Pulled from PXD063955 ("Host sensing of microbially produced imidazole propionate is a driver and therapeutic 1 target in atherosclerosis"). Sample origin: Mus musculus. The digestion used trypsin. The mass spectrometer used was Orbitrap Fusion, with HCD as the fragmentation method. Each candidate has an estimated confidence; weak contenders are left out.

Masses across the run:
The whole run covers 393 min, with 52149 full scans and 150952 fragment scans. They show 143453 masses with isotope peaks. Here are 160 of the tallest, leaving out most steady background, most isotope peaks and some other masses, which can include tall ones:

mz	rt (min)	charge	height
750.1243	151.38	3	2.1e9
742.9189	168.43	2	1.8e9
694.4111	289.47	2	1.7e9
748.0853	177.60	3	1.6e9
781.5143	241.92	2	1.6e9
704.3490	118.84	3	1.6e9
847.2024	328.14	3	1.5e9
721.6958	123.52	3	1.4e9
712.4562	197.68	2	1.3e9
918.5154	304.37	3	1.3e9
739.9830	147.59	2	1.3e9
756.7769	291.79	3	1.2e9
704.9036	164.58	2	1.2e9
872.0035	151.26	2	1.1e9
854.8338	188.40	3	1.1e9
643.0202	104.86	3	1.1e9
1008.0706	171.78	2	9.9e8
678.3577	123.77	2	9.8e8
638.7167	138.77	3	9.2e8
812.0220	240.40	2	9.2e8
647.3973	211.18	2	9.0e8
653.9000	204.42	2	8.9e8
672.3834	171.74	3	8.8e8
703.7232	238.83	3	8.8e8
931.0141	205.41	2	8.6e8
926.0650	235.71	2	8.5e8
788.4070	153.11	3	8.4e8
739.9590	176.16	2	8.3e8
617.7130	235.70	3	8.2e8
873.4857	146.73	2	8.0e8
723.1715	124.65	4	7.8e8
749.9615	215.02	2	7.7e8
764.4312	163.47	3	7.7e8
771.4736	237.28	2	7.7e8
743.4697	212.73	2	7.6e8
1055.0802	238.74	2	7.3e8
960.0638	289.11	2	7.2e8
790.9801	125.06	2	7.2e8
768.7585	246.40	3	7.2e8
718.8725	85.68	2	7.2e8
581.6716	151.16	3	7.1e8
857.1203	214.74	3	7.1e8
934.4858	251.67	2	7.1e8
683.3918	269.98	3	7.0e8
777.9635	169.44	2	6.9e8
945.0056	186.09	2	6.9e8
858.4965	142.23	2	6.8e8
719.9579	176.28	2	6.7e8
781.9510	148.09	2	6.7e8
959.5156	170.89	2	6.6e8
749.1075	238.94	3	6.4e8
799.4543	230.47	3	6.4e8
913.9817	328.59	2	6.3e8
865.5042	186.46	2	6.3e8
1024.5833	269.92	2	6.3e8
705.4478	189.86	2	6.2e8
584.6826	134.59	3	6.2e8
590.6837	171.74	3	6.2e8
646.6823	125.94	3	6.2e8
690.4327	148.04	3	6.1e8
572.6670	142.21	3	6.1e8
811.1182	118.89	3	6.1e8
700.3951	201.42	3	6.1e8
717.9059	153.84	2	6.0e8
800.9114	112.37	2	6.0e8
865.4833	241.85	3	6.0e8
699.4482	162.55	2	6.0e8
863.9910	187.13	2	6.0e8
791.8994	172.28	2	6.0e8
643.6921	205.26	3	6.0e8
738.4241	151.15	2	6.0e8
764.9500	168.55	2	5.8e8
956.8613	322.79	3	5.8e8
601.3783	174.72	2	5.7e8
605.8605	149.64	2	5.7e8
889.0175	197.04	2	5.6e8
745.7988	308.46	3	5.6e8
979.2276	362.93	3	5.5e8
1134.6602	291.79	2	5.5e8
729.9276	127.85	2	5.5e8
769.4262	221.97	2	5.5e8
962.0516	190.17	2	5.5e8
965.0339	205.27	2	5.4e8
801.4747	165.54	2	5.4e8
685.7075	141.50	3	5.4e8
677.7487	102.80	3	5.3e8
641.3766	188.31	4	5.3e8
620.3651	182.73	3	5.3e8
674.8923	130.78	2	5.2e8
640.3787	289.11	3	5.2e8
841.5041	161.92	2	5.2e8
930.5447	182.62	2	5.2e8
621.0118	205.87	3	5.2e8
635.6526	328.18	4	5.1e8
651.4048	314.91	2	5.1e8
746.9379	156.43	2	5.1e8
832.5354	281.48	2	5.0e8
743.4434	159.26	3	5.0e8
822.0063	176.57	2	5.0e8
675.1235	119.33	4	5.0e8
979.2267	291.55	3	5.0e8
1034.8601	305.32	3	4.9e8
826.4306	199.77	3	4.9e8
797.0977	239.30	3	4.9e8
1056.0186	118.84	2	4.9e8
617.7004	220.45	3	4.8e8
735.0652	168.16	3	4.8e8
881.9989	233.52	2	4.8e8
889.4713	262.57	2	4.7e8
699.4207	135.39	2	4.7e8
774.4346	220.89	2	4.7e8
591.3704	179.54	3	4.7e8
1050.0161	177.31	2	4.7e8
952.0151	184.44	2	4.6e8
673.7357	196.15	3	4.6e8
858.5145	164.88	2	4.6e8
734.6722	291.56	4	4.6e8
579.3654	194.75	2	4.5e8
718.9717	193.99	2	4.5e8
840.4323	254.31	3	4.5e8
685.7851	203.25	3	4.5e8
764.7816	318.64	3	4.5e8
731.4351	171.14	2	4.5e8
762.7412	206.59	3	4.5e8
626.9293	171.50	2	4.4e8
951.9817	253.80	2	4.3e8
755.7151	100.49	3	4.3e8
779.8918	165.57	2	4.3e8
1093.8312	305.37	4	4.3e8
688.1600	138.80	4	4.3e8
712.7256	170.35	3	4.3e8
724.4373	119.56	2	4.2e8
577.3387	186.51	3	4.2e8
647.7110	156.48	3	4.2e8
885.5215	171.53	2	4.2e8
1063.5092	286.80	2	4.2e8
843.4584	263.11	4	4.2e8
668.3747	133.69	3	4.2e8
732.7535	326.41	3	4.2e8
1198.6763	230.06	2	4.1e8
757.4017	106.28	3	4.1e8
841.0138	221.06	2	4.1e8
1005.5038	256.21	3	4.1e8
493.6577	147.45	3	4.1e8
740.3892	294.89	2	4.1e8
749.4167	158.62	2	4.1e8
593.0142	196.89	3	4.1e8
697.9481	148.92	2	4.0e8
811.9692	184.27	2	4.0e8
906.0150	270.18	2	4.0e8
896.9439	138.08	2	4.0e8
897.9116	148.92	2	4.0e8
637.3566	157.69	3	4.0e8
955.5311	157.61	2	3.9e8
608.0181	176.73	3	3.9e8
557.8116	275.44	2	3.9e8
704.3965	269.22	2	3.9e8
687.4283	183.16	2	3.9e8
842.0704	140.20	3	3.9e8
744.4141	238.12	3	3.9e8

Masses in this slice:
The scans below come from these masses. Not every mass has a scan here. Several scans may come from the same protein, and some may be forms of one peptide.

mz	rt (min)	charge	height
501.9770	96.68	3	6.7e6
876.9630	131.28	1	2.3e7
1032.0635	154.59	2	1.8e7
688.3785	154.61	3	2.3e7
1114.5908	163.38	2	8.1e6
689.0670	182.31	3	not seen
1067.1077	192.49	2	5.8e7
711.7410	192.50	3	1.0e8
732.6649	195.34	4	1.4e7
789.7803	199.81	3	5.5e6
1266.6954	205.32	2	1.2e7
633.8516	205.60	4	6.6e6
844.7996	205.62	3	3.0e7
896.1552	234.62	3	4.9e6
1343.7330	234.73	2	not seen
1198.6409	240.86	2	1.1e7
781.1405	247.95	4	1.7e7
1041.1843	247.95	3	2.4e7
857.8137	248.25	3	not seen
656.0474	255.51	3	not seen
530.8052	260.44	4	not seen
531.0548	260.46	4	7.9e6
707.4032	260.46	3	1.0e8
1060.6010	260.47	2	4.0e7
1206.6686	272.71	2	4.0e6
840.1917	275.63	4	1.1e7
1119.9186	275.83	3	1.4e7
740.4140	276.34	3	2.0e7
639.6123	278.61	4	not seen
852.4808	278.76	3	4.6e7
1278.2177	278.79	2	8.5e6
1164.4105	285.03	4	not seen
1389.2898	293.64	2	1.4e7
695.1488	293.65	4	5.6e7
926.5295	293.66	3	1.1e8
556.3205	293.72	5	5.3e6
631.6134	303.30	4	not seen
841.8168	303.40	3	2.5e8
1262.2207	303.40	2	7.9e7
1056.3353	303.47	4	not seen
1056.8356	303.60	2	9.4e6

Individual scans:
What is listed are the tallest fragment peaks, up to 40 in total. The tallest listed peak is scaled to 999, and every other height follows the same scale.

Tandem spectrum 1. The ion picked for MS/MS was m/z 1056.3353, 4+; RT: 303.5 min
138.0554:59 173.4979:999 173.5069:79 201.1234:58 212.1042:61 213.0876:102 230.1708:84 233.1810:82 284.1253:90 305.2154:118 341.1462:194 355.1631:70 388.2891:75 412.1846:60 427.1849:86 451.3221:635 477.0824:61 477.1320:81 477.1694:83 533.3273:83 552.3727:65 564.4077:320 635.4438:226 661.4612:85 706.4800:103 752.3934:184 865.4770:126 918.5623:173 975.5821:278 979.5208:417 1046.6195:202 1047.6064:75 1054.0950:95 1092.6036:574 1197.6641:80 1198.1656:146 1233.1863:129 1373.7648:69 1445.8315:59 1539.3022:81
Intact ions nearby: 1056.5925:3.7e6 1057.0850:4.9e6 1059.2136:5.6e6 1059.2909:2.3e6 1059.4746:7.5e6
Possible identities:
1. (tmtpro)-QGFDLNIPGGEIDTSLK(tmtpro)APDVDVSVAGPDAALK(tmtpro) - 90%
Assigned peaks: int SL 201.1234 | int PGG 212.1042 | int PD 213.0876 | int APD 284.1253 | tag ion 305.2154 | int PGGE 341.1462 | int PDAA 355.1631 | int PDVD 427.1849 | y1 451.3221 | y2 564.4077 | y3 635.4438 | y4 706.4800 | b4 752.3934 | b5 865.4770 | y6 918.5623 | y7 975.5821 | b6 979.5208 | y8 1046.6195 | b7 1092.6036 | b17^2 1197.6641 | b17^2 13C 1198.1656 | b18^2 1233.1863

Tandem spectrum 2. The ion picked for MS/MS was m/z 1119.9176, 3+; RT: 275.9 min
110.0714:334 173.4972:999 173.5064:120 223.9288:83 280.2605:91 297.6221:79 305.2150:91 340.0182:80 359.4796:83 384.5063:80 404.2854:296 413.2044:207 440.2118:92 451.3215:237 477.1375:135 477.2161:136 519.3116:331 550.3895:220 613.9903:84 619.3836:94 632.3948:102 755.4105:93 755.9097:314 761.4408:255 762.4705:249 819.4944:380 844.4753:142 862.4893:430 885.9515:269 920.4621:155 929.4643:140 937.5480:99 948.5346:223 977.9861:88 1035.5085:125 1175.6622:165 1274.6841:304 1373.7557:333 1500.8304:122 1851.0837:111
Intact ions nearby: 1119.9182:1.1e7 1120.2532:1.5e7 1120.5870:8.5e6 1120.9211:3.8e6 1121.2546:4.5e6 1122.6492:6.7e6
Possible identities:
1. (tmtpro)-VDLETPSLDVHMESPDINIEGPDVK(tmtpro) - 99%
Assigned peaks: imm H 110.0714 | tag ion 305.2150 | b1 404.2854 | int PSLD 413.2044 | int PDIN 440.2118 | y1 451.3215 | b2 519.3116 | y2 550.3895 | b3 632.3948 | b11^2 755.9097 | b4 761.4408 | y4 762.4705 | y5 819.4944 | b5-18 844.4753 | b5 862.4893 | b13^2 885.9515 | b14-18^2 920.4621 | b14^2 929.4643 | y6 948.5346 | b15^2 977.9861 | b16^2 1035.5085 | y8 1175.6622 | b9 1274.6841 | b10 1373.7557 | y11 1500.8304

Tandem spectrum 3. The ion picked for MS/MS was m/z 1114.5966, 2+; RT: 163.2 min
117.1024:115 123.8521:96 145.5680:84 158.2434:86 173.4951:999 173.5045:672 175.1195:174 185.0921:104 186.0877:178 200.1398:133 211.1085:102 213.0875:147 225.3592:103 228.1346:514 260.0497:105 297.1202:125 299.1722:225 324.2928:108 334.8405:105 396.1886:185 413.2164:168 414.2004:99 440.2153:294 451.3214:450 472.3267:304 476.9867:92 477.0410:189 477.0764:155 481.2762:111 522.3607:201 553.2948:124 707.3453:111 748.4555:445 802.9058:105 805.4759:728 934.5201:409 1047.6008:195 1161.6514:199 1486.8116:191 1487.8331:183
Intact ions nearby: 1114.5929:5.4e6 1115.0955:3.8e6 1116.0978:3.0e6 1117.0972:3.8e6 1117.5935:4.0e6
Possible identities:
1. VQANLDTPDINIEGPEAK(tmtpro) - 99%
Assigned peaks: int PD-28 185.0921 | int AN 186.0877 | a2 200.1398 | b2-17 211.1085 | int PD 213.0875 | b2 228.1346 | b3 299.1722 | b4-17 396.1886 | b4 413.2164 | int ANLD 414.2004 | int PDIN 440.2153 | y1 451.3214 | y2 522.3607 | y4 748.4555 | y5 805.4759 | y6 934.5201 | y7 1047.6008 | y8 1161.6514 | y11 1486.8116

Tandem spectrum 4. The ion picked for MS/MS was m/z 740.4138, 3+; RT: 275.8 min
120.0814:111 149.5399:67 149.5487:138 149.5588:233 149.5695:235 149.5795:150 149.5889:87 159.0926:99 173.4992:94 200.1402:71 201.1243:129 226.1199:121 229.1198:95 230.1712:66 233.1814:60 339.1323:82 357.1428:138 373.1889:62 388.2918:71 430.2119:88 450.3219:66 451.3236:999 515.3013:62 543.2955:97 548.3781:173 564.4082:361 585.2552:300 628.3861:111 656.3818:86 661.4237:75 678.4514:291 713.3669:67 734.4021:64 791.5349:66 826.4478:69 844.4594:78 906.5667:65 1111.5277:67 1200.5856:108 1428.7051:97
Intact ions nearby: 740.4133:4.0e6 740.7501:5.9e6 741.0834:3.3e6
Possible identities:
1. LPQFGISTPGSDLDINIK(tmtpro) - 99%
Assigned peaks: imm F 120.0814 | int IS 201.1243 | int PQ 226.1199 | int DL 229.1198 | int PGSD 357.1428 | int PQF 373.1889 | int PQFG 430.2119 | y1 451.3236 | a5 515.3013 | b5 543.2955 | y2 564.4082 | int PGSDLD 585.2552 | a6 628.3861 | b6 656.3818 | y3-17 661.4237 | y3 678.4514 | y4 791.5349 | b8-18 826.4478 | b8 844.4594 | y5 906.5667 | b12 1200.5856 | b14 1428.7051

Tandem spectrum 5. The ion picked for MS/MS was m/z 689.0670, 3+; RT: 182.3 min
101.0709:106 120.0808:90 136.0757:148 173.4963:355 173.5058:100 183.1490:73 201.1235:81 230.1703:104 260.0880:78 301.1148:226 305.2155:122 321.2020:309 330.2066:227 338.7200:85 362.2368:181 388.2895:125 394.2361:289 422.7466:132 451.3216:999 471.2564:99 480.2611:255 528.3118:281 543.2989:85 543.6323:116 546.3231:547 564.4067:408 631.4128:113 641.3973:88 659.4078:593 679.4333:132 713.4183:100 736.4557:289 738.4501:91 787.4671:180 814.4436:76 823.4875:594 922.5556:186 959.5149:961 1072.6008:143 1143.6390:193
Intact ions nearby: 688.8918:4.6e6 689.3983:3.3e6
Possible identities:
1. (tmtpro)-GPSLQGDLAVSGDIK(tmtpro) - 99%
Assigned peaks: imm Q 101.0709 | int SL 201.1235 | int SGD 260.0880 | int QGD 301.1148 | tag ion 305.2155 | b1 362.2368 | y1 451.3216 | b3-18 528.3118 | b3 546.3231 | y2 564.4067 | a4 631.4128 | b4-18 641.3973 | b4 659.4078 | y3 679.4333 | y4 736.4557 | b5 787.4671 | y5 823.4875 | y6 922.5556 | b7 959.5149 | b8 1072.6008 | b9 1143.6390

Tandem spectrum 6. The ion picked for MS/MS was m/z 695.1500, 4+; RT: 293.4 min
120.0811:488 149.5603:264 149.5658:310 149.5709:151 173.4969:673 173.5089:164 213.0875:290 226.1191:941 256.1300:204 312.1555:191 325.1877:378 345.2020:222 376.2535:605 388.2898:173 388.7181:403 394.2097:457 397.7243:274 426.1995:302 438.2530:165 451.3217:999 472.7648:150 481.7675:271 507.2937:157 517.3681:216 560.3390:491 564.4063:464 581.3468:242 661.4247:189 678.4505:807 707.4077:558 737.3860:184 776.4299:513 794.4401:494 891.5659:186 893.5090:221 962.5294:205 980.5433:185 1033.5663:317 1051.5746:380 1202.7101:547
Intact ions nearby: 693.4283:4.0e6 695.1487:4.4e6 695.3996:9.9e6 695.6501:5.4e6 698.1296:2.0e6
Possible identities:
1. (tmtpro)-APSFSVSAPQVSIPDVNVNLK(tmtpro) - 99%
Assigned peaks: imm F 120.0811 | int PD 213.0875 | int PQ 226.1191 | int SAP 256.1300 | int PDV 312.1555 | int PQV 325.1877 | b1 376.2535 | int PDVN 426.1995 | y1 451.3217 | b3 560.3390 | y2 564.4063 | y3-17 661.4247 | y3 678.4505 | b4 707.4077 | b5-18 776.4299 | b5 794.4401 | y5 891.5659 | b6 893.5090 | b7-18 962.5294 | b7 980.5433 | b8-18 1033.5663 | b8 1051.5746 | y8 1202.7101

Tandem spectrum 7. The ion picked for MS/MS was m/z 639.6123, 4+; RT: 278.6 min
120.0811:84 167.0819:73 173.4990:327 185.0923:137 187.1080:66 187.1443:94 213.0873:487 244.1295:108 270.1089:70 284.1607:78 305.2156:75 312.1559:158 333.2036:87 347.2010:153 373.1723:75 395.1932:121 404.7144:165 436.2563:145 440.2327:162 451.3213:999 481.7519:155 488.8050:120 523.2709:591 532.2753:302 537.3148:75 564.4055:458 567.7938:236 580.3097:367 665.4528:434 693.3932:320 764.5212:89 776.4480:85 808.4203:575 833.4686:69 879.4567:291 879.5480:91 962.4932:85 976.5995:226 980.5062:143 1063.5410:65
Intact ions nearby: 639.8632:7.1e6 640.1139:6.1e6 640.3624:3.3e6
Possible identities:
1. (tmtpro)-MSGIDATTALSVGAPDVTLK(tmtpro) - 99%
Assigned peaks: int PD-28 185.0923 | int SV 187.1080 | int PD 213.0873 | int SVG 244.1295 | tag ion 305.2156 | int PDV 312.1559 | int SGID 373.1723 | b1 436.2563 | y1 451.3213 | y6^2 488.8050 | y2 564.4055 | b3 580.3097 | y3 665.4528 | b4 693.3932 | y4 764.5212 | b5 808.4203 | b6 879.4567 | y5 879.5480 | b7-18 962.4932 | y6 976.5995 | b7 980.5062 | b8-18 1063.5410

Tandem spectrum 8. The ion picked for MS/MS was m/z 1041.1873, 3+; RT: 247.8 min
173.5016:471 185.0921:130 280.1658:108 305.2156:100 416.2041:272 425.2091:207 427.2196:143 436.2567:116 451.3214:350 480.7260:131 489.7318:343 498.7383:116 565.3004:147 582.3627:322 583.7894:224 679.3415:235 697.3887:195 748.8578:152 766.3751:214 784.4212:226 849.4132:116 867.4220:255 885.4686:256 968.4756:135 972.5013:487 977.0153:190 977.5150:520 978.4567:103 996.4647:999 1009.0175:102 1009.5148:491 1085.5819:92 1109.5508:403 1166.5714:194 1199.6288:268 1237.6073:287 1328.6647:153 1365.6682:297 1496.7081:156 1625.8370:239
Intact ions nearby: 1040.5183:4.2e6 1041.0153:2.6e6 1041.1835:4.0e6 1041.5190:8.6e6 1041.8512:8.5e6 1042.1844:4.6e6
Possible identities:
1. (tmtpro)-MEGGSTEIGAQMPSLEGGLSTSDMK(tmtpro) - 99%
Assigned peaks: int PS 185.0921 | tag ion 305.2156 | int PSLE 427.2196 | b1 436.2567 | y1 451.3214 | b2 565.3004 | y2 582.3627 | b4 679.3415 | y3 697.3887 | b5 766.3751 | y4 784.4212 | b6-18 849.4132 | b6 867.4220 | y5 885.4686 | a7 968.4756 | y6 972.5013 | b7-18 978.4567 | b7 996.4647 | y7 1085.5819 | b8 1109.5508 | b9 1166.5714 | y9 1199.6288 | b10 1237.6073 | y10 1328.6647 | b11 1365.6682 | b12 1496.7081 | y13 1625.8370

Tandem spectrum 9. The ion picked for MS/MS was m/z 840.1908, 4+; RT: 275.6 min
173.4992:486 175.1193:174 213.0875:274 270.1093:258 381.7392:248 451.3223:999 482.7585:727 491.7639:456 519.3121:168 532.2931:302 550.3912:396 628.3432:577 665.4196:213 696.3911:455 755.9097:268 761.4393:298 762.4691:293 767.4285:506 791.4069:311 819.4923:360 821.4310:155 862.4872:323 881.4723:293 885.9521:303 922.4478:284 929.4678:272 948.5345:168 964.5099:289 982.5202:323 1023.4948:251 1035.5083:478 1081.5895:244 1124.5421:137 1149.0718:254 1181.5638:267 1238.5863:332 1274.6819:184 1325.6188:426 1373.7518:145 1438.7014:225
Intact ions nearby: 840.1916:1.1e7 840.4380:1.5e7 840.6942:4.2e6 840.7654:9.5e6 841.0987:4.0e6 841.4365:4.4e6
Same neutral mass as scan 2, at another charge and at about the same time. Shared peaks include that scan's b13^2, b14^2, b16^2, y1, y2, y4, y5 and y6.
Possible identities:
1. (tmtpro)-VDLETPSLDVHMESPDINIEGPDVK(tmtpro) - 99%
Assigned peaks: int PD 213.0875 | int GPD 270.1093 | y4^2 381.7392 | y1 451.3223 | b2 519.3121 | y2 550.3912 | y3 665.4196 | b11^2 755.9097 | b4 761.4393 | y4 762.4691 | y5 819.4923 | b12^2 821.4310 | b5 862.4872 | b13^2 885.9521 | b14^2 929.4678 | y6 948.5345 | b16^2 1035.5083 | b18^2 1149.0718 | b9 1274.6819 | b10 1373.7518
Further peaks fit a co-eluting peptide: (tmtpro)-DLYANTVLSGGTTMYPGIADR/3 at m/z 840.43, with y1 175.1193 | y6 628.3432 | b3 696.3911 | b4 767.4285 | y7 791.4069 | b5 881.4723 | y8 922.4478 | b6 982.5202 | y9 1023.4948 | b7 1081.5895 | y10 1124.5421 | y11 1181.5638 | y12 1238.5863 | y13 1325.6188 | y14 1438.7014

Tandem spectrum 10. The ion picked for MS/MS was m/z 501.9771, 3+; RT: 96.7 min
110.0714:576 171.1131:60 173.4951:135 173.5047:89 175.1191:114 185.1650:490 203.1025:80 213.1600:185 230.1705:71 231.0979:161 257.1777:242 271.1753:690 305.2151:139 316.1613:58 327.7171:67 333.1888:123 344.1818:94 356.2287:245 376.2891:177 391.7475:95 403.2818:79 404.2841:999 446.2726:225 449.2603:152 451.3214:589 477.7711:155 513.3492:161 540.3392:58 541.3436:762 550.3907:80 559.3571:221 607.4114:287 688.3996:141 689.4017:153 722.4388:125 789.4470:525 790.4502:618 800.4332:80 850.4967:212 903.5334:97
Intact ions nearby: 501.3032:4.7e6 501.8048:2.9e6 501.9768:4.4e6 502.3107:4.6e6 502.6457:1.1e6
Possible identities:
1. (tmtpro)-VHIGADGVK(tmtpro) - 99%
Assigned peaks: imm H 110.0714 | int IG 171.1131 | b2^2 271.1753 | tag ion 305.2151 | b3^2 327.7171 | b4^2 356.2287 | a1 376.2891 | b5^2 391.7475 | b1 404.2841 | b6^2 449.2603 | y1 451.3214 | b7^2 477.7711 | a2 513.3492 | b2 541.3436 | y2 550.3907 | y3 607.4114 | y4 722.4388 | y6 850.4967

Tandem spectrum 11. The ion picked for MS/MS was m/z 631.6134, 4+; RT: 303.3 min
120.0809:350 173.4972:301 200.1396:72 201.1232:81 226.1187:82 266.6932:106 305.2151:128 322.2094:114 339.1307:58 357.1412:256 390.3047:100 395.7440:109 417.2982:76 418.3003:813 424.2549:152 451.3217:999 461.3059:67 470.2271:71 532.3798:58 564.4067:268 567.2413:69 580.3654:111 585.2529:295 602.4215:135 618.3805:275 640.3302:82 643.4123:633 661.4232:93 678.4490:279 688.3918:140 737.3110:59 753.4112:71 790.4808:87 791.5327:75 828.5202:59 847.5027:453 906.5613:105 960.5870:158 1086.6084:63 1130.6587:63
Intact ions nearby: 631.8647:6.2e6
Against scan 4, the neutral mass is about 304.20 Da heavier. Recurring here: that scan's y1, y2, y3, y4 and y5. Moved by the same mass: that scan's b5 to 847.5027, b6 to 960.5870.
Possible identities:
1. (tmtpro)-LPQFGISTPGSDLDINIK(tmtpro) - 99%
Assigned peaks: imm F 120.0809 | int IS 201.1232 | int PQ 226.1187 | tag ion 305.2151 | int PGSD 357.1412 | a1 390.3047 | b1 418.3003 | y1 451.3217 | int PGSDL 470.2271 | y2 564.4067 | int PGSDLD 585.2529 | b3 643.4123 | y3-17 661.4232 | y3 678.4490 | y10^2 688.3918 | b4 790.4808 | y4 791.5327 | b5 847.5027 | y5 906.5613 | b6 960.5870 | b8-18 1130.6587

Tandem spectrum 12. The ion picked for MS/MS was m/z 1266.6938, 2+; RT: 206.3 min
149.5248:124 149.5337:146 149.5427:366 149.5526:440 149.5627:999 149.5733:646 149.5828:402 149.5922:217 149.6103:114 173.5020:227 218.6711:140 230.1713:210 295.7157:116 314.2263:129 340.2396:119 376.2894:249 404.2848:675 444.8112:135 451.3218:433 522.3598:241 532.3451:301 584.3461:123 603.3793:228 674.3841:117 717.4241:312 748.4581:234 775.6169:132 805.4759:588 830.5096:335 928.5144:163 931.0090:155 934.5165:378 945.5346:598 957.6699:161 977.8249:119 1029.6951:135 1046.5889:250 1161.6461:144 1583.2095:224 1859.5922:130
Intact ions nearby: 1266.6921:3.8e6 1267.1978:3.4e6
Compared with scan 3, the neutral mass is about 304.19 Da heavier. Shared peaks include scan 3's y1, y2, y4, y5, y6 and y8. Moved by the same mass: that scan's b3 to 603.3793, b4 to 717.4241.
Possible identities:
1. (tmtpro)-VQANLDTPDINIEGPEAK(tmtpro) - 99%
Assigned peaks: a1 376.2894 | b1 404.2848 | y1 451.3218 | y2 522.3598 | b2 532.3451 | b3 603.3793 | b4 717.4241 | y4 748.4581 | y5 805.4759 | b5 830.5096 | b6-17 928.5144 | y6 934.5165 | b6 945.5346 | b7 1046.5889 | y8 1161.6461

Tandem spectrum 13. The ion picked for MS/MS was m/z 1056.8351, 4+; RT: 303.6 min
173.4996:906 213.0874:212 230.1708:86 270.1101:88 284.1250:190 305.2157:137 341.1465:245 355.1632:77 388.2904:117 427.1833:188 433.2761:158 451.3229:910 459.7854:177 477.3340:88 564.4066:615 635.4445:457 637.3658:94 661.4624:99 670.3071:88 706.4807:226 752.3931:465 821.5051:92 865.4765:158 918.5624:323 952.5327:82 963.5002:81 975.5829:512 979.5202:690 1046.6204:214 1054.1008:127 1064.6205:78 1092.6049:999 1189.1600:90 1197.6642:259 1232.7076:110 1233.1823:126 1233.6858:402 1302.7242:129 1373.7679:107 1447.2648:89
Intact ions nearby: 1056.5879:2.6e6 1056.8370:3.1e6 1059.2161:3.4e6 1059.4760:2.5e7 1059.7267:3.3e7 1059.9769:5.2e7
Possible identities:
1. (tmtpro)-QGFDLNIPGGEIDTSLK(tmtpro)APDVDVSVAGPDAALK(tmtpro) with an M+2 precursor - 99%
Assigned peaks: int PD 213.0874 | int GPD 270.1101 | int APD 284.1250 | tag ion 305.2157 | int PGGE 341.1465 | int PDAA 355.1632 | int PDVD 427.1833 | b1 433.2761 | y1 451.3229 | y6^2 459.7854 | y2 564.4066 | y3 635.4445 | b3 637.3658 | y4 706.4807 | b4 752.3931 | y5 821.5051 | b5 865.4765 | y6 918.5624 | y7 975.5829 | b6 979.5202 | y8 1046.6204 | b7 1092.6049 | b17-17^2 1189.1600 | b17^2 1197.6642 | b18^2 1233.1823 | b18^2 13C 1233.6858

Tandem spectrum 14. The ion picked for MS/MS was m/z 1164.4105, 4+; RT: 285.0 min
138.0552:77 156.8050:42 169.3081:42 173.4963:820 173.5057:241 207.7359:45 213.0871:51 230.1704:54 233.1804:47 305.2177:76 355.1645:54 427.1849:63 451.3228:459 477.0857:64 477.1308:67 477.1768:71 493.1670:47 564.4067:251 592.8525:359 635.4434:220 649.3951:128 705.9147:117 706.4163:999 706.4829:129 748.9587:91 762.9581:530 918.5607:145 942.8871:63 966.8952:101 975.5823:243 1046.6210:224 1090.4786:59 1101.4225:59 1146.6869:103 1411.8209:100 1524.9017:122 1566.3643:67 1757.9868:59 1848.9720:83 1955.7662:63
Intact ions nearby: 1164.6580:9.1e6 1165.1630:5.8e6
Against scan 1, this peptide measures about 432.30 Da heavier. Recurring here: that scan's y1, y2, y3, y4, y6, y7 and y8. Shifted by that mass: scan 1's b6 to 1411.8209 (b7 here), b7 to 1524.9017 (b8 here).
Possible identities:
1. (tmtpro)-K(tmtpro)QGFDLNIPGGEIDTSLK(tmtpro)APDVDVSVAGPDAALK(tmtpro) - 90%
Assigned peaks: int PD 213.0871 | tag ion 305.2177 | int PDAA 355.1645 | int PDVD 427.1849 | y1 451.3228 | y2 564.4067 | b5^2 592.8525 | y3 635.4434 | b6^2 649.3951 | b7^2 706.4163 | y4 706.4829 | b8^2 762.9581 | y6 918.5607 | b18^3 942.8871 | y7 975.5823 | y8 1046.6210 | b7 1411.8209 | b8 1524.9017

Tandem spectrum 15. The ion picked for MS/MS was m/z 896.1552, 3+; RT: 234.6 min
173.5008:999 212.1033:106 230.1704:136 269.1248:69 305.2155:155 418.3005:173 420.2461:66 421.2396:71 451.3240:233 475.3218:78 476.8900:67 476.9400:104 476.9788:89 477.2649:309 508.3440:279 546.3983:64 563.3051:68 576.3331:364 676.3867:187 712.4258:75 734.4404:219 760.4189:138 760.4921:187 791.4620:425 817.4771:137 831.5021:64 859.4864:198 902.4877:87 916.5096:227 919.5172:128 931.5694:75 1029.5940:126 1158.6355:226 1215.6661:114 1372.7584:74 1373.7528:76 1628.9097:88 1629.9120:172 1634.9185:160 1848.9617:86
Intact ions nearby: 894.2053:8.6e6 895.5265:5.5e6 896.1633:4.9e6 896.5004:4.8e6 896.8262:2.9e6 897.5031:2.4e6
Possible identities:
1. (tmtpro)-GDVPSVGLEGPNIDLQGPEGK(tmtpro) - 99%
Assigned peaks: int PN 212.1033 | int GPN 269.1248 | tag ion 305.2155 | y1 451.3240 | b2 477.2649 | y2 508.3440 | b3 576.3331 | y4 734.4404 | b5 760.4189 | y5 791.4620 | b6 859.4864 | y6-17 902.4877 | b7 916.5096 | y6 919.5172 | b8 1029.5940 | b9 1158.6355 | b10 1215.6661

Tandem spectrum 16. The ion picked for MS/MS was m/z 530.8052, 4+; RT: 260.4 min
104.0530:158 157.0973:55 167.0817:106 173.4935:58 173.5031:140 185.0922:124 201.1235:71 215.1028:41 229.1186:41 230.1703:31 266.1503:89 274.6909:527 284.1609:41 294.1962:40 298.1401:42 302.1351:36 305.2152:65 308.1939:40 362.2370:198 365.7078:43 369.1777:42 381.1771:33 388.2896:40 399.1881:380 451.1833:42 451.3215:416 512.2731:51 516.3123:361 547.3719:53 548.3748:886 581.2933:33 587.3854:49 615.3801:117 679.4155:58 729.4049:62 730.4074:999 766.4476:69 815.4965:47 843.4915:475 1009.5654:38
Possible identities:
1. (tmtpro)-GPGVDLPSVDLSMPK(tmtpro) - 99%
Assigned peaks: imm M 104.0530 | int GV 157.0973 | int PS-18 167.0817 | int PS 185.0922 | int LS 201.1235 | int VD 215.1028 | int DL 229.1186 | int PSV-18 266.1503 | y2^2 274.6909 | int PSV 284.1609 | int SVD 302.1351 | tag ion 305.2152 | b1 362.2370 | int PGVD 369.1777 | int PSVD 399.1881 | y1 451.3215 | int PSVDL 512.2731 | b3 516.3123 | y2 548.3748 | a4 587.3854 | b4 615.3801 | y3 679.4155 | b5 730.4074 | y4 766.4476 | a6 815.4965 | b6 843.4915 | b8-18 1009.5654

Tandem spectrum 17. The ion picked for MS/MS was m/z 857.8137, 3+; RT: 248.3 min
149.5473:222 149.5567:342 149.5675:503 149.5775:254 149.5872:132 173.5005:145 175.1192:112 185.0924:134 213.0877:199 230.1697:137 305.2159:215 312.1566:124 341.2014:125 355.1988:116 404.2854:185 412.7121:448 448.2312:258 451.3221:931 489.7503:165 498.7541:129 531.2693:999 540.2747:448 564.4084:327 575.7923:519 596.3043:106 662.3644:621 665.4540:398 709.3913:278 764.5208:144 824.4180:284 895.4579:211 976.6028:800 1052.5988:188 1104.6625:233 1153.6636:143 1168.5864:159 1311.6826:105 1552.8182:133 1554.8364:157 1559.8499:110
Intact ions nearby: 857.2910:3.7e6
Relative to scan 7, this peptide measures about 16.00 Da heavier. Shared peaks include that scan's y1, y2, y3, y4 and y6. Moved by the same mass: that scan's b3 to 596.3043, b4 to 709.3913, b5 to 824.4180, b6 to 895.4579.
Possible identities:
1. (tmtpro)-M(ox)SGIDATTALSVGAPDVTLK(tmtpro) - 99%
Assigned peaks: tag ion 305.2159 | int PDV 312.1566 | y1 451.3221 | y2 564.4084 | b3 596.3043 | y3 665.4540 | b4 709.3913 | y4 764.5208 | b5 824.4180 | b6 895.4579 | y6 976.6028 | y8 1104.6625 | b9 1168.5864

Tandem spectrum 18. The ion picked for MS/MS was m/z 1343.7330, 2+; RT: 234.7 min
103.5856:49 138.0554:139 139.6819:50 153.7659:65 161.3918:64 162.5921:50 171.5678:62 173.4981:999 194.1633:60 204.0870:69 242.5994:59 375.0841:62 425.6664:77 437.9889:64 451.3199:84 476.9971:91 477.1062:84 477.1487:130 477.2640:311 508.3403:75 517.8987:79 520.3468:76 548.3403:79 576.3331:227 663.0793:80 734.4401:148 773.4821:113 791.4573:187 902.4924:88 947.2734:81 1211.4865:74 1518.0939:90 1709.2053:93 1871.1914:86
The same neutral mass as scan 15, at another charge and at about the same time. The peaks in common include scan 15's b2, b3, y1, y2, y4 and y5.
Possible identities:
1. (tmtpro)-GDVPSVGLEGPNIDLQGPEGK(tmtpro) - 90%
Assigned peaks: y1 451.3199 | b2 477.2640 | y2 508.3403 | a3 548.3403 | b3 576.3331 | y4 734.4401 | y5 791.4573 | y6-17 902.4924

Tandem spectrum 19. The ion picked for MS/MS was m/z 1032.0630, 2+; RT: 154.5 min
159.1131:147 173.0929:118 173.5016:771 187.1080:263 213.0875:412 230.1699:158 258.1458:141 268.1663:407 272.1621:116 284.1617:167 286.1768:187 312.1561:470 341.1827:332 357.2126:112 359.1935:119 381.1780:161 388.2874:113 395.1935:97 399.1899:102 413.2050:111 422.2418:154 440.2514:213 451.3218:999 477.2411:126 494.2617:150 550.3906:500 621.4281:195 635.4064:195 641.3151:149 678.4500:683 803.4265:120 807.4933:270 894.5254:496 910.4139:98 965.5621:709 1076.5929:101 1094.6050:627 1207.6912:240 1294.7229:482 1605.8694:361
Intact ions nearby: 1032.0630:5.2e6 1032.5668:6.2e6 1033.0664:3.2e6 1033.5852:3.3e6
Possible identities:
1. VSVATPDVSLEASEGAVK(tmtpro) - 99%
Assigned peaks: a2 159.1131 | int AT 173.0929 | b2 187.1080 | int PD 213.0875 | int SVA 258.1458 | b3-18 268.1663 | int VAT 272.1621 | b3 286.1768 | int PDV 312.1561 | b4 357.2126 | int SVAT 359.1935 | int PDVS 399.1899 | int TPDV 413.2050 | b5-18 440.2514 | y1 451.3218 | y2 550.3906 | y3 621.4281 | int PDVSLE 641.3151 | y4 678.4500 | y5 807.4933 | y6 894.5254 | y7 965.5621 | y8-18 1076.5929 | y8 1094.6050 | y9 1207.6912 | y10 1294.7229 | y13 1605.8694

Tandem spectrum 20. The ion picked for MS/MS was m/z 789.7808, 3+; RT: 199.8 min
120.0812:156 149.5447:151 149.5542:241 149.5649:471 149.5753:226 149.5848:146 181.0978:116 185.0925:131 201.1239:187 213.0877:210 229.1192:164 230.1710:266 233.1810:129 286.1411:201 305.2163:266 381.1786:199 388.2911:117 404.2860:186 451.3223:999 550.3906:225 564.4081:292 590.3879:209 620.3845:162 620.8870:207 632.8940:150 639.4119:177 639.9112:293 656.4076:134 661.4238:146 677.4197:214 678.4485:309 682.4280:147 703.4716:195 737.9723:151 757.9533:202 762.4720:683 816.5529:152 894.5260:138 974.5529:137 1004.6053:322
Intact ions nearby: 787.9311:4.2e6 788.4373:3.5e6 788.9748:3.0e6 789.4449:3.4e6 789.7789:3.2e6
Against scan 19, this peptide measures about 304.21 Da heavier. Shared peaks include that scan's y1, y2, y4 and y6. Shifted by that mass: scan 19's b3 to 590.3879, b4 to 661.4238.
Possible identities:
1. (tmtpro)-VSVATPDVSLEASEGAVK(tmtpro) - 99%
Assigned peaks: tag ion 305.2163 | b1 404.2860 | y1 451.3223 | y2 550.3906 | b3 590.3879 | b4 661.4238 | y4 678.4485 | b5 762.4720 | y6 894.5260 | b7 974.5529

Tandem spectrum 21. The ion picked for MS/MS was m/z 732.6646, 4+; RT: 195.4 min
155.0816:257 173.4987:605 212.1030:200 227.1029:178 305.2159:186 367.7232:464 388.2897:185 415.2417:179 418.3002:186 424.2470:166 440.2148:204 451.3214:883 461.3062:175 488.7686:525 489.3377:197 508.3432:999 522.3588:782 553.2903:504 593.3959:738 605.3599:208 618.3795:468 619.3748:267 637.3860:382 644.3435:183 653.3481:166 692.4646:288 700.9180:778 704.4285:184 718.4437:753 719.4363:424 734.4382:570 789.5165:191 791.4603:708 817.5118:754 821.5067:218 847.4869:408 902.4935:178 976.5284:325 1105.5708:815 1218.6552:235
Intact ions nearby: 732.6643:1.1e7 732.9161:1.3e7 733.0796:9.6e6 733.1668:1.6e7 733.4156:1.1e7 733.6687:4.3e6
Relative to scan 18, the neutral mass is about 241.18 Da heavier. Shared peaks include scan 18's y1, y2, y4 and y5. Moved by the same mass: that scan's b2 to 718.4437 (b4 here), b3 to 817.5118 (b5 here).
Possible identities:
1. IK(tmtpro)GDVPSVGLEGPNIDLQGPEGK(tmtpro) - 90%
Assigned peaks: tag ion 305.2159 | y4^2 367.7232 | int PNID 440.2148 | y1 451.3214 | y2 508.3432 | int K(tmtpro)GD 605.3599 | y3-18 619.3748 | y3 637.3860 | int K(tmtpro)GDV 704.4285 | b4 718.4437 | y4 734.4382 | a5 789.5165 | y5 791.4603 | b5 817.5118 | y6-17 902.4935

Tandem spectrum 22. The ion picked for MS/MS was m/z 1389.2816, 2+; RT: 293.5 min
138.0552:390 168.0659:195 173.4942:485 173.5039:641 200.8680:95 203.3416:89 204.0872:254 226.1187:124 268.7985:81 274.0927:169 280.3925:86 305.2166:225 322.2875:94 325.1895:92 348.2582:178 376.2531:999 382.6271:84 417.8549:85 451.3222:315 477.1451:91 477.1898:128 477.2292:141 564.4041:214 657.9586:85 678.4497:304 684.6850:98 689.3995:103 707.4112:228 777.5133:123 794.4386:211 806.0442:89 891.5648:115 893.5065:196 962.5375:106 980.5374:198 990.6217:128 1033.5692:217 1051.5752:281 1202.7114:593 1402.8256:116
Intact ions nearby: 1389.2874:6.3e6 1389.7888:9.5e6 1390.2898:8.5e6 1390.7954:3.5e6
The same neutral mass as scan 6, in a different charge state and at about the same time. Recurring here: that scan's b6, b7, b8, y1, y2, y3, y5 and y8.
Possible identities:
1. (tmtpro)-APSFSVSAPQVSIPDVNVNLK(tmtpro) - 90%
Assigned peaks: int PQ 226.1187 | tag ion 305.2166 | int PQV 325.1895 | a1 348.2582 | b1 376.2531 | y1 451.3222 | y2 564.4041 | y3 678.4497 | b4-18 689.3995 | b4 707.4112 | y4 777.5133 | b5 794.4386 | y5 891.5648 | b6 893.5065 | b7-18 962.5375 | b7 980.5374 | y6 990.6217 | b8-18 1033.5692 | b8 1051.5752 | y8 1202.7114 | y10 1402.8256

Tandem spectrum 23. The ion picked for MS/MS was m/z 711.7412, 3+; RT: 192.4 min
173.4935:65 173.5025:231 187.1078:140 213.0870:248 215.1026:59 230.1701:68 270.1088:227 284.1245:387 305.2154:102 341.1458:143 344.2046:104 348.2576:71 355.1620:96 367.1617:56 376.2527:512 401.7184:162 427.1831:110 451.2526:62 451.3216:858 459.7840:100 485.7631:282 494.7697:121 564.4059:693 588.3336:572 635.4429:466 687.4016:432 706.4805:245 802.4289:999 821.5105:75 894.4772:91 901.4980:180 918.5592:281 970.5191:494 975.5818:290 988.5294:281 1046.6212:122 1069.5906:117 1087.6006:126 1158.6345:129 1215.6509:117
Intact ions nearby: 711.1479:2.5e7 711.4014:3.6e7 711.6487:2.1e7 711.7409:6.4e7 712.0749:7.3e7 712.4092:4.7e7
Compared with scan 1, the neutral mass is about 2089.11 Da lighter. Shared peaks include scan 1's y1, y2, y3, y4, y6, y7 and y8.
Possible identities:
1. (tmtpro)-APDVDVSVAGPDAALK(tmtpro) - 99%
Assigned peaks: int VS 187.1078 | int PD 213.0870 | int DV 215.1026 | int GPD 270.1088 | int PDA 284.1245 | tag ion 305.2154 | int AGPD 341.1458 | a1 348.2576 | int PDAA 355.1620 | b1 376.2527 | int PDVD 427.1831 | y1 451.3216 | y6^2 459.7840 | y2 564.4059 | b3 588.3336 | y3 635.4429 | b4 687.4016 | y4 706.4805 | b5 802.4289 | y5 821.5105 | b6 901.4980 | y6 918.5592 | b7-18 970.5191 | y7 975.5818 | b7 988.5294 | y8 1046.6212 | b8-18 1069.5906 | b8 1087.6006 | b9 1158.6345 | b10 1215.6509

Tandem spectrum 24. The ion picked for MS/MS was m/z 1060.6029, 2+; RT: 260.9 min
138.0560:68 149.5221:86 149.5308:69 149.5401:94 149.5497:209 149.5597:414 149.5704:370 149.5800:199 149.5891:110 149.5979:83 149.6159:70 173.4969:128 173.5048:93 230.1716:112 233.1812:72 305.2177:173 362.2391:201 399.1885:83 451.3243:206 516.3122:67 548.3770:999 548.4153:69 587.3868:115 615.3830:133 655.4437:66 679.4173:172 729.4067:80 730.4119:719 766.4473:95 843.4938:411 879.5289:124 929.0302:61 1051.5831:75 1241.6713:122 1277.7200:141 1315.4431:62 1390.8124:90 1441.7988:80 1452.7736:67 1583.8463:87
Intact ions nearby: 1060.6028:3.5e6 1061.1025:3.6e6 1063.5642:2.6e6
The same neutral mass as scan 16, in a different charge state and at about the same time. Shared peaks include scan 16's b3, b4, b5, b6, y1, y2, y3 and y4.
Possible identities:
1. (tmtpro)-GPGVDLPSVDLSMPK(tmtpro) - 99%
Assigned peaks: tag ion 305.2177 | b1 362.2391 | int PSVD 399.1885 | y1 451.3243 | b3 516.3122 | y2 548.3770 | a4 587.3868 | b4 615.3830 | y3 679.4173 | b5 730.4119 | y4 766.4473 | b6 843.4938 | y5 879.5289 | b10 1241.6713 | y9 1277.7200 | y10 1390.8124 | b12 1441.7988

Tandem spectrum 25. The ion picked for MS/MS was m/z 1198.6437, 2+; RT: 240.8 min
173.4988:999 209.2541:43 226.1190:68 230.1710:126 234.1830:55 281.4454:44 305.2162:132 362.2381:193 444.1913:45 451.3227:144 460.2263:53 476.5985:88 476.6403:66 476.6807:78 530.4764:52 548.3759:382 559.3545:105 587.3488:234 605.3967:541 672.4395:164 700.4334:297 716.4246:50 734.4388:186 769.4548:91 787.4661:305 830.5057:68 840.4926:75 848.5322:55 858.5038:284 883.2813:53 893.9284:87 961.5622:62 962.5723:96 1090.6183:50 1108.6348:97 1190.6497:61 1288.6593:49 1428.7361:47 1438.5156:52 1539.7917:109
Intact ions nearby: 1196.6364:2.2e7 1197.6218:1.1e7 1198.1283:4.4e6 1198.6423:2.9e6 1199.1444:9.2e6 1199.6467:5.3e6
Possible identities:
1. (tmtpro)-GPQISAPSMDFNLEGPK(tmtpro) - 99%
Assigned peaks: int PQ 226.1190 | tag ion 305.2162 | b1 362.2381 | y1 451.3227 | y2 548.3759 | a3 559.3545 | b3 587.3488 | y3 605.3967 | a4 672.4395 | b4 700.4334 | y4-18 716.4246 | y4 734.4388 | b5-18 769.4548 | b5 787.4661 | a6 830.5057 | b6-18 840.4926 | b6 858.5038 | y6 961.5622 | y7-18 1090.6183 | y7 1108.6348 | b10 1288.6593

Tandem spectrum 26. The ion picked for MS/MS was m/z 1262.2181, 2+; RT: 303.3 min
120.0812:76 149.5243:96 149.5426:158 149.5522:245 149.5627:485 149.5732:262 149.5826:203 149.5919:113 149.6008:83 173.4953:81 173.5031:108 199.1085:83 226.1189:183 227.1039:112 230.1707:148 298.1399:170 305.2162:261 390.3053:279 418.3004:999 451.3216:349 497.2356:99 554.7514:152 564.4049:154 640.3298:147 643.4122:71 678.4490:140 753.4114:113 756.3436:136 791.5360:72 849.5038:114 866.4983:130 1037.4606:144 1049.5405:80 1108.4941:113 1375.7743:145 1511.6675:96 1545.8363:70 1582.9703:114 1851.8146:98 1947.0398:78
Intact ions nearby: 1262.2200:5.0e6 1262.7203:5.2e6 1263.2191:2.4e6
Same neutral mass as scan 11, in a different charge state and at about the same time. The peaks in common include scan 11's b1, b3, y1, y2, y3 and y4.
Possible identities:
1. (tmtpro)-LPQFGISTPGSDLDINIK(tmtpro) - 90%
Assigned peaks: imm F 120.0812 | tag ion 305.2162 | a1 390.3053 | b1 418.3004 | y1 451.3216 | y2 564.4049 | b3 643.4122 | y3 678.4490 | y4 791.5360 | y10 1375.7743 | y12-18 1545.8363

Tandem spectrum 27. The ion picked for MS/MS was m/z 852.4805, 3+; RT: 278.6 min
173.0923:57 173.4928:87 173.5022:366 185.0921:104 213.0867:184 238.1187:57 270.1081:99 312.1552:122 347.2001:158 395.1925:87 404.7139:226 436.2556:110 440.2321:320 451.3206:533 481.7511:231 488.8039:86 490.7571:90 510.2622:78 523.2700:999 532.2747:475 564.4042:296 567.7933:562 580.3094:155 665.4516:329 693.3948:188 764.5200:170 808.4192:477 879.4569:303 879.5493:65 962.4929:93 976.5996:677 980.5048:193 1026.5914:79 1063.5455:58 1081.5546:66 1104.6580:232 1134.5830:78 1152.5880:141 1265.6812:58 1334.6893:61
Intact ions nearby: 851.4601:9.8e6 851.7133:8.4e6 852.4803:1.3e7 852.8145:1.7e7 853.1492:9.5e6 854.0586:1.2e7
The same neutral mass as scan 7, in a different charge state and at about the same time. Recurring here: scan 7's b7, y1, y2, y3, y4, y5, y6 and y6^2.
Possible identities:
1. (tmtpro)-MSGIDATTALSVGAPDVTLK(tmtpro) - 99%
Assigned peaks: int AT 173.0923 | int PD-28 185.0921 | int PD 213.0867 | int PDV 312.1552 | b1 436.2556 | y1 451.3206 | y6^2 488.8039 | y2 564.4042 | b3 580.3094 | y3 665.4516 | b4 693.3948 | y4 764.5200 | b5 808.4192 | b6 879.4569 | y5 879.5493 | b7-18 962.4929 | y6 976.5996 | b7 980.5048 | b8-18 1063.5455 | b8 1081.5546 | y8 1104.6580 | b9-18 1134.5830 | b9 1152.5880 | b10 1265.6812 | b11-18 1334.6893

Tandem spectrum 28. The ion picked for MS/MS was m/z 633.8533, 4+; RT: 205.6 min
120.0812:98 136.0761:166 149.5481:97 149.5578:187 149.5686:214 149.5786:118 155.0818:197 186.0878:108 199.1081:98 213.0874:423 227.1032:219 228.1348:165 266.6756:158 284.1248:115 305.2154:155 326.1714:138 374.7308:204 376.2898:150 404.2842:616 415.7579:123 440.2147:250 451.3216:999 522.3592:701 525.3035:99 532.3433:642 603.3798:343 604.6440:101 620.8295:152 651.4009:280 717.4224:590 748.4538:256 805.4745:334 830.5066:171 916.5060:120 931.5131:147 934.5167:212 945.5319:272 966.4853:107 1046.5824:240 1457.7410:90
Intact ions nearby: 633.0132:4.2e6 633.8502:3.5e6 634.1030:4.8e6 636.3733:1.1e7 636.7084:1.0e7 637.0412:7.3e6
The same neutral mass as scan 12, in a different charge state. The peaks in common include scan 12's b5, b6, b7, y1, y2, y4, y5 and y6.
Possible identities:
1. (tmtpro)-VQANLDTPDINIEGPEAK(tmtpro) - 99%
Assigned peaks: int GP 155.0818 | int AN 186.0878 | int TP 199.1081 | int PD 213.0874 | int PE 227.1032 | int NL 228.1348 | int EGP 284.1248 | tag ion 305.2154 | int PDI 326.1714 | y4^2 374.7308 | a1 376.2898 | b1 404.2842 | int PDIN 440.2147 | y1 451.3216 | y2 522.3592 | b2 532.3433 | b3 603.3798 | y3 651.4009 | b4 717.4224 | y4 748.4538 | y5 805.4745 | b5 830.5066 | y6-18 916.5060 | y6 934.5167 | b6 945.5319 | b7 1046.5824

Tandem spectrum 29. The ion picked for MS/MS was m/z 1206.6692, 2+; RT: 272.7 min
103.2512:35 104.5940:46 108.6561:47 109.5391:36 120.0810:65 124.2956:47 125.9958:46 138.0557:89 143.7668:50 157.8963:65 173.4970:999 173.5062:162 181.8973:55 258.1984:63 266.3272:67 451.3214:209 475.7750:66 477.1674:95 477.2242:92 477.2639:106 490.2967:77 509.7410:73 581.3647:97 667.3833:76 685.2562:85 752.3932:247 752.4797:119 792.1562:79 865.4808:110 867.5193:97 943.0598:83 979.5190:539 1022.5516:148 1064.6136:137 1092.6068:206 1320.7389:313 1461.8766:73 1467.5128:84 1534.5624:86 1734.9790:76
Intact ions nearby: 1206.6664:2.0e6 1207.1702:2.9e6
Relative to scan 1, the neutral mass is about 1809.99 Da lighter. Shared peaks include scan 1's b4, b5, b6, b7 and y1.
Possible identities:
1. (tmtpro)-QGFDLNIPGGEIDTSLK(tmtpro) - 99%
Assigned peaks: imm F 120.0810 | y1 451.3214 | b2 490.2967 | b4 752.3932 | y4 752.4797 | b5 865.4808 | y5 867.5193 | b6 979.5190 | a7 1064.6136 | b7 1092.6068 | y10 1320.7389

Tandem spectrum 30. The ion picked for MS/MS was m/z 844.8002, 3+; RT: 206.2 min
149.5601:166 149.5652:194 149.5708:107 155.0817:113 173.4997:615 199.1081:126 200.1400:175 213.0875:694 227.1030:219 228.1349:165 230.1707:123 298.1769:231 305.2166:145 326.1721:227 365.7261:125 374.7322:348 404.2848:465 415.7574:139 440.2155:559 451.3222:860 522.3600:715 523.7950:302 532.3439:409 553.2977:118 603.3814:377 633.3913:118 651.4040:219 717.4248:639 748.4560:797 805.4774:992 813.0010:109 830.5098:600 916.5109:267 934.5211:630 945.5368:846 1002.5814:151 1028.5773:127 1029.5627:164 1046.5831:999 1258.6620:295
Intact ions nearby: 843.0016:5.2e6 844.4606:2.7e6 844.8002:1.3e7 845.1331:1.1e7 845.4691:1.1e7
The same neutral mass as scan 28, in a different charge state. Shared peaks include that scan's b7, y1, y2, y3, y4, y4^2, y5 and y6.
Possible identities:
1. (tmtpro)-VQANLDTPDINIEGPEAK(tmtpro) - 99%
Assigned peaks: int GP 155.0817 | int TP 199.1081 | int NL-28 200.1400 | int PD 213.0875 | int PE 227.1030 | int NL 228.1349 | tag ion 305.2166 | int PDI 326.1721 | y4-18^2 365.7261 | y4^2 374.7322 | b1 404.2848 | int PDIN 440.2155 | y1 451.3222 | y2 522.3600 | b2 532.3439 | int PDINI 553.2977 | b3 603.3814 | y3-18 633.3913 | y3 651.4040 | b4 717.4248 | y4 748.4560 | y5 805.4774 | b5 830.5098 | y6-18 916.5109 | y6 934.5211 | b6 945.5368 | b7-18 1028.5773 | b7-17 1029.5627 | b7 1046.5831 | b9 1258.6620

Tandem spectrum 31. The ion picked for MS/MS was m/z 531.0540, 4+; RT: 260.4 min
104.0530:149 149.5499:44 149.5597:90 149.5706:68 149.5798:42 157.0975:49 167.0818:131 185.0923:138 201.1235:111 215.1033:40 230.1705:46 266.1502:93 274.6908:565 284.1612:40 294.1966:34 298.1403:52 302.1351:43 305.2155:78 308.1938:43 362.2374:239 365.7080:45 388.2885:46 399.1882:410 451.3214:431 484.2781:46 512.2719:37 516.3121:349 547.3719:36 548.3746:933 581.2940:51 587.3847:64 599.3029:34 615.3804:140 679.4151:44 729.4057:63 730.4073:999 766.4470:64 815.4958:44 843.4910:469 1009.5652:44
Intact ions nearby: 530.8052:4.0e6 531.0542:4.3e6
Possible identities:
1. (tmtpro)-GPGVDLPSVDLSMPK(tmtpro) with an M+1 precursor - 99%
Assigned peaks: imm M 104.0530 | int GV 157.0975 | int PS-18 167.0818 | int PS 185.0923 | int LS 201.1235 | int VD 215.1033 | int PSV-18 266.1502 | y2^2 274.6908 | int PSV 284.1612 | int SVD 302.1351 | tag ion 305.2155 | b1 362.2374 | int PSVD 399.1882 | y1 451.3214 | int PSVDL 512.2719 | b3 516.3121 | y2 548.3746 | a4 587.3847 | int PSVDLS 599.3029 | b4 615.3804 | y3 679.4151 | b5 730.4073 | y4 766.4470 | a6 815.4958 | b6 843.4910 | b8-18 1009.5652

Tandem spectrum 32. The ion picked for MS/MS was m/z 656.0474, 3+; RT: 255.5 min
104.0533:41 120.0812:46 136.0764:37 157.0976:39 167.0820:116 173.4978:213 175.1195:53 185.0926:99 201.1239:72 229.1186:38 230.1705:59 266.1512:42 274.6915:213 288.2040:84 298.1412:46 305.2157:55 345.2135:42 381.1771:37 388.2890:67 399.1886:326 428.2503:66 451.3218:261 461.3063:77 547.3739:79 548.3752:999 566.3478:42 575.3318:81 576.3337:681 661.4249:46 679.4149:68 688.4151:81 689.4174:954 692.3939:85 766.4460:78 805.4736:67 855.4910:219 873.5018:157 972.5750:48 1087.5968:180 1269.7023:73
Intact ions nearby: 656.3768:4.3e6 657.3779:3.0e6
Compared with scan 24, the neutral mass is about 154.07 Da lighter. Recurring here: that scan's y1, y2, y3 and y4. Moved by the same mass: that scan's b4 to 461.3063 (b2 here), b5 to 576.3337 (b3 here), b6 to 689.4174 (b4 here), b10 to 1087.5968 (b8 here).
Possible identities:
1. (tmtpro)-GVDLPSVDLSMPK(tmtpro) - 99%
Assigned peaks: imm M 104.0533 | int PS-28 157.0976 | int PS-18 167.0820 | int PS 185.0926 | int LS 201.1239 | int DL 229.1186 | y2^2 274.6915 | tag ion 305.2157 | int PSVD 399.1886 | y1 451.3218 | b2 461.3063 | y2 548.3752 | b3 576.3337 | a4 661.4249 | y3 679.4149 | b4 689.4174 | y4 766.4460 | b6-18 855.4910 | b6 873.5018 | b7 972.5750 | b8 1087.5968 | b10-18 1269.7023

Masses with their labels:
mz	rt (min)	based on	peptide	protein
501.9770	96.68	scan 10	(tmtpro)-VHIGADGVK(tmtpro)	Ahnak
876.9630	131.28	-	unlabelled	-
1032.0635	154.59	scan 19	VSVATPDVSLEASEGAVK(tmtpro)	Ahnak
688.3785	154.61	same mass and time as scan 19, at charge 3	VSVATPDVSLEASEGAVK(tmtpro)	Ahnak
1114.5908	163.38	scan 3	VQANLDTPDINIEGPEAK(tmtpro)	Ahnak
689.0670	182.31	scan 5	(tmtpro)-GPSLQGDLAVSGDIK(tmtpro)	Ahnak
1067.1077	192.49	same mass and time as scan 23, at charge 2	(tmtpro)-APDVDVSVAGPDAALK(tmtpro)	Ahnak
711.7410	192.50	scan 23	(tmtpro)-APDVDVSVAGPDAALK(tmtpro)	Ahnak
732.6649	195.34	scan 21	IK(tmtpro)GDVPSVGLEGPNIDLQGPEGK(tmtpro)	Ahnak
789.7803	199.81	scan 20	(tmtpro)-VSVATPDVSLEASEGAVK(tmtpro)	Ahnak
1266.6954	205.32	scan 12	(tmtpro)-VQANLDTPDINIEGPEAK(tmtpro)	Ahnak
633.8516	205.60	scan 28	(tmtpro)-VQANLDTPDINIEGPEAK(tmtpro)	Ahnak
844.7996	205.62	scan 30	(tmtpro)-VQANLDTPDINIEGPEAK(tmtpro)	Ahnak
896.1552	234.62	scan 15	(tmtpro)-GDVPSVGLEGPNIDLQGPEGK(tmtpro)	Ahnak
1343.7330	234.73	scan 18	(tmtpro)-GDVPSVGLEGPNIDLQGPEGK(tmtpro)	Ahnak
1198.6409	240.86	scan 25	(tmtpro)-GPQISAPSMDFNLEGPK(tmtpro)	Ahnak
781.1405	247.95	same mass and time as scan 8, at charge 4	(tmtpro)-MEGGSTEIGAQMPSLEGGLSTSDMK(tmtpro)	Ahnak
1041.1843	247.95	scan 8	(tmtpro)-MEGGSTEIGAQMPSLEGGLSTSDMK(tmtpro)	Ahnak
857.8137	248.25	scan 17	(tmtpro)-M(ox)SGIDATTALSVGAPDVTLK(tmtpro)	Ahnak
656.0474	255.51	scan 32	(tmtpro)-GVDLPSVDLSMPK(tmtpro)	Ahnak
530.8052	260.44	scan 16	(tmtpro)-GPGVDLPSVDLSMPK(tmtpro)	Ahnak
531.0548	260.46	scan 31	(tmtpro)-GPGVDLPSVDLSMPK(tmtpro) with an M+1 precursor	Ahnak
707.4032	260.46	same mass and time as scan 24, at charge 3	(tmtpro)-GPGVDLPSVDLSMPK(tmtpro)	Ahnak
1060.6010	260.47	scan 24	(tmtpro)-GPGVDLPSVDLSMPK(tmtpro)	Ahnak
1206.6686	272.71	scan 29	(tmtpro)-QGFDLNIPGGEIDTSLK(tmtpro)	Ahnak
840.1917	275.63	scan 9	(tmtpro)-VDLETPSLDVHMESPDINIEGPDVK(tmtpro)	Ahnak
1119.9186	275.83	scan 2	(tmtpro)-VDLETPSLDVHMESPDINIEGPDVK(tmtpro)	Ahnak
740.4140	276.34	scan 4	LPQFGISTPGSDLDINIK(tmtpro)	Ahnak
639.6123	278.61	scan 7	(tmtpro)-MSGIDATTALSVGAPDVTLK(tmtpro)	Ahnak
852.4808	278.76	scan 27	(tmtpro)-MSGIDATTALSVGAPDVTLK(tmtpro)	Ahnak
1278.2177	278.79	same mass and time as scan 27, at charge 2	(tmtpro)-MSGIDATTALSVGAPDVTLK(tmtpro)	Ahnak
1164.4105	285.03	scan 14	(tmtpro)-K(tmtpro)QGFDLNIPGGEIDTSLK(tmtpro)APDVDVSVAGPDAALK(tmtpro)	Ahnak
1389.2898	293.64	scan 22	(tmtpro)-APSFSVSAPQVSIPDVNVNLK(tmtpro)	Ahnak
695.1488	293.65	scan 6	(tmtpro)-APSFSVSAPQVSIPDVNVNLK(tmtpro)	Ahnak
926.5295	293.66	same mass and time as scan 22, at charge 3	(tmtpro)-APSFSVSAPQVSIPDVNVNLK(tmtpro)	Ahnak
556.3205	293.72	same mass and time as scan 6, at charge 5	(tmtpro)-APSFSVSAPQVSIPDVNVNLK(tmtpro)	Ahnak
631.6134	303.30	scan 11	(tmtpro)-LPQFGISTPGSDLDINIK(tmtpro)	Ahnak
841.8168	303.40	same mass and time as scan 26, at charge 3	(tmtpro)-LPQFGISTPGSDLDINIK(tmtpro)	Ahnak
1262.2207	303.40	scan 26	(tmtpro)-LPQFGISTPGSDLDINIK(tmtpro)	Ahnak
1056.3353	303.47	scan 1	(tmtpro)-QGFDLNIPGGEIDTSLK(tmtpro)APDVDVSVAGPDAALK(tmtpro)	Ahnak
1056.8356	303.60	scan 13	(tmtpro)-QGFDLNIPGGEIDTSLK(tmtpro)APDVDVSVAGPDAALK(tmtpro) with an M+2 precursor	Ahnak

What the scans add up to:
- Scans 1, 2, 3, 4, 5, 6, 7, 8, 9, 10, 11, 12, 13, 14, 15, 16, 17, 18, 19, 20, 21, 22, 23, 24, 25, 26, 27, 28, 29, 30, 31 and 32: 18 peptides of AHNAK nucleoprotein (Ahnak, E9Q616). These scans cover residues 4727-4751, 4819-4852, 4944-4961, 4964-4984, 4988-5010, 5028-5052, 5062-5076, 5118-5161, 5165-5182, 5188-5205 and 5224-5240 of its 5656 residues.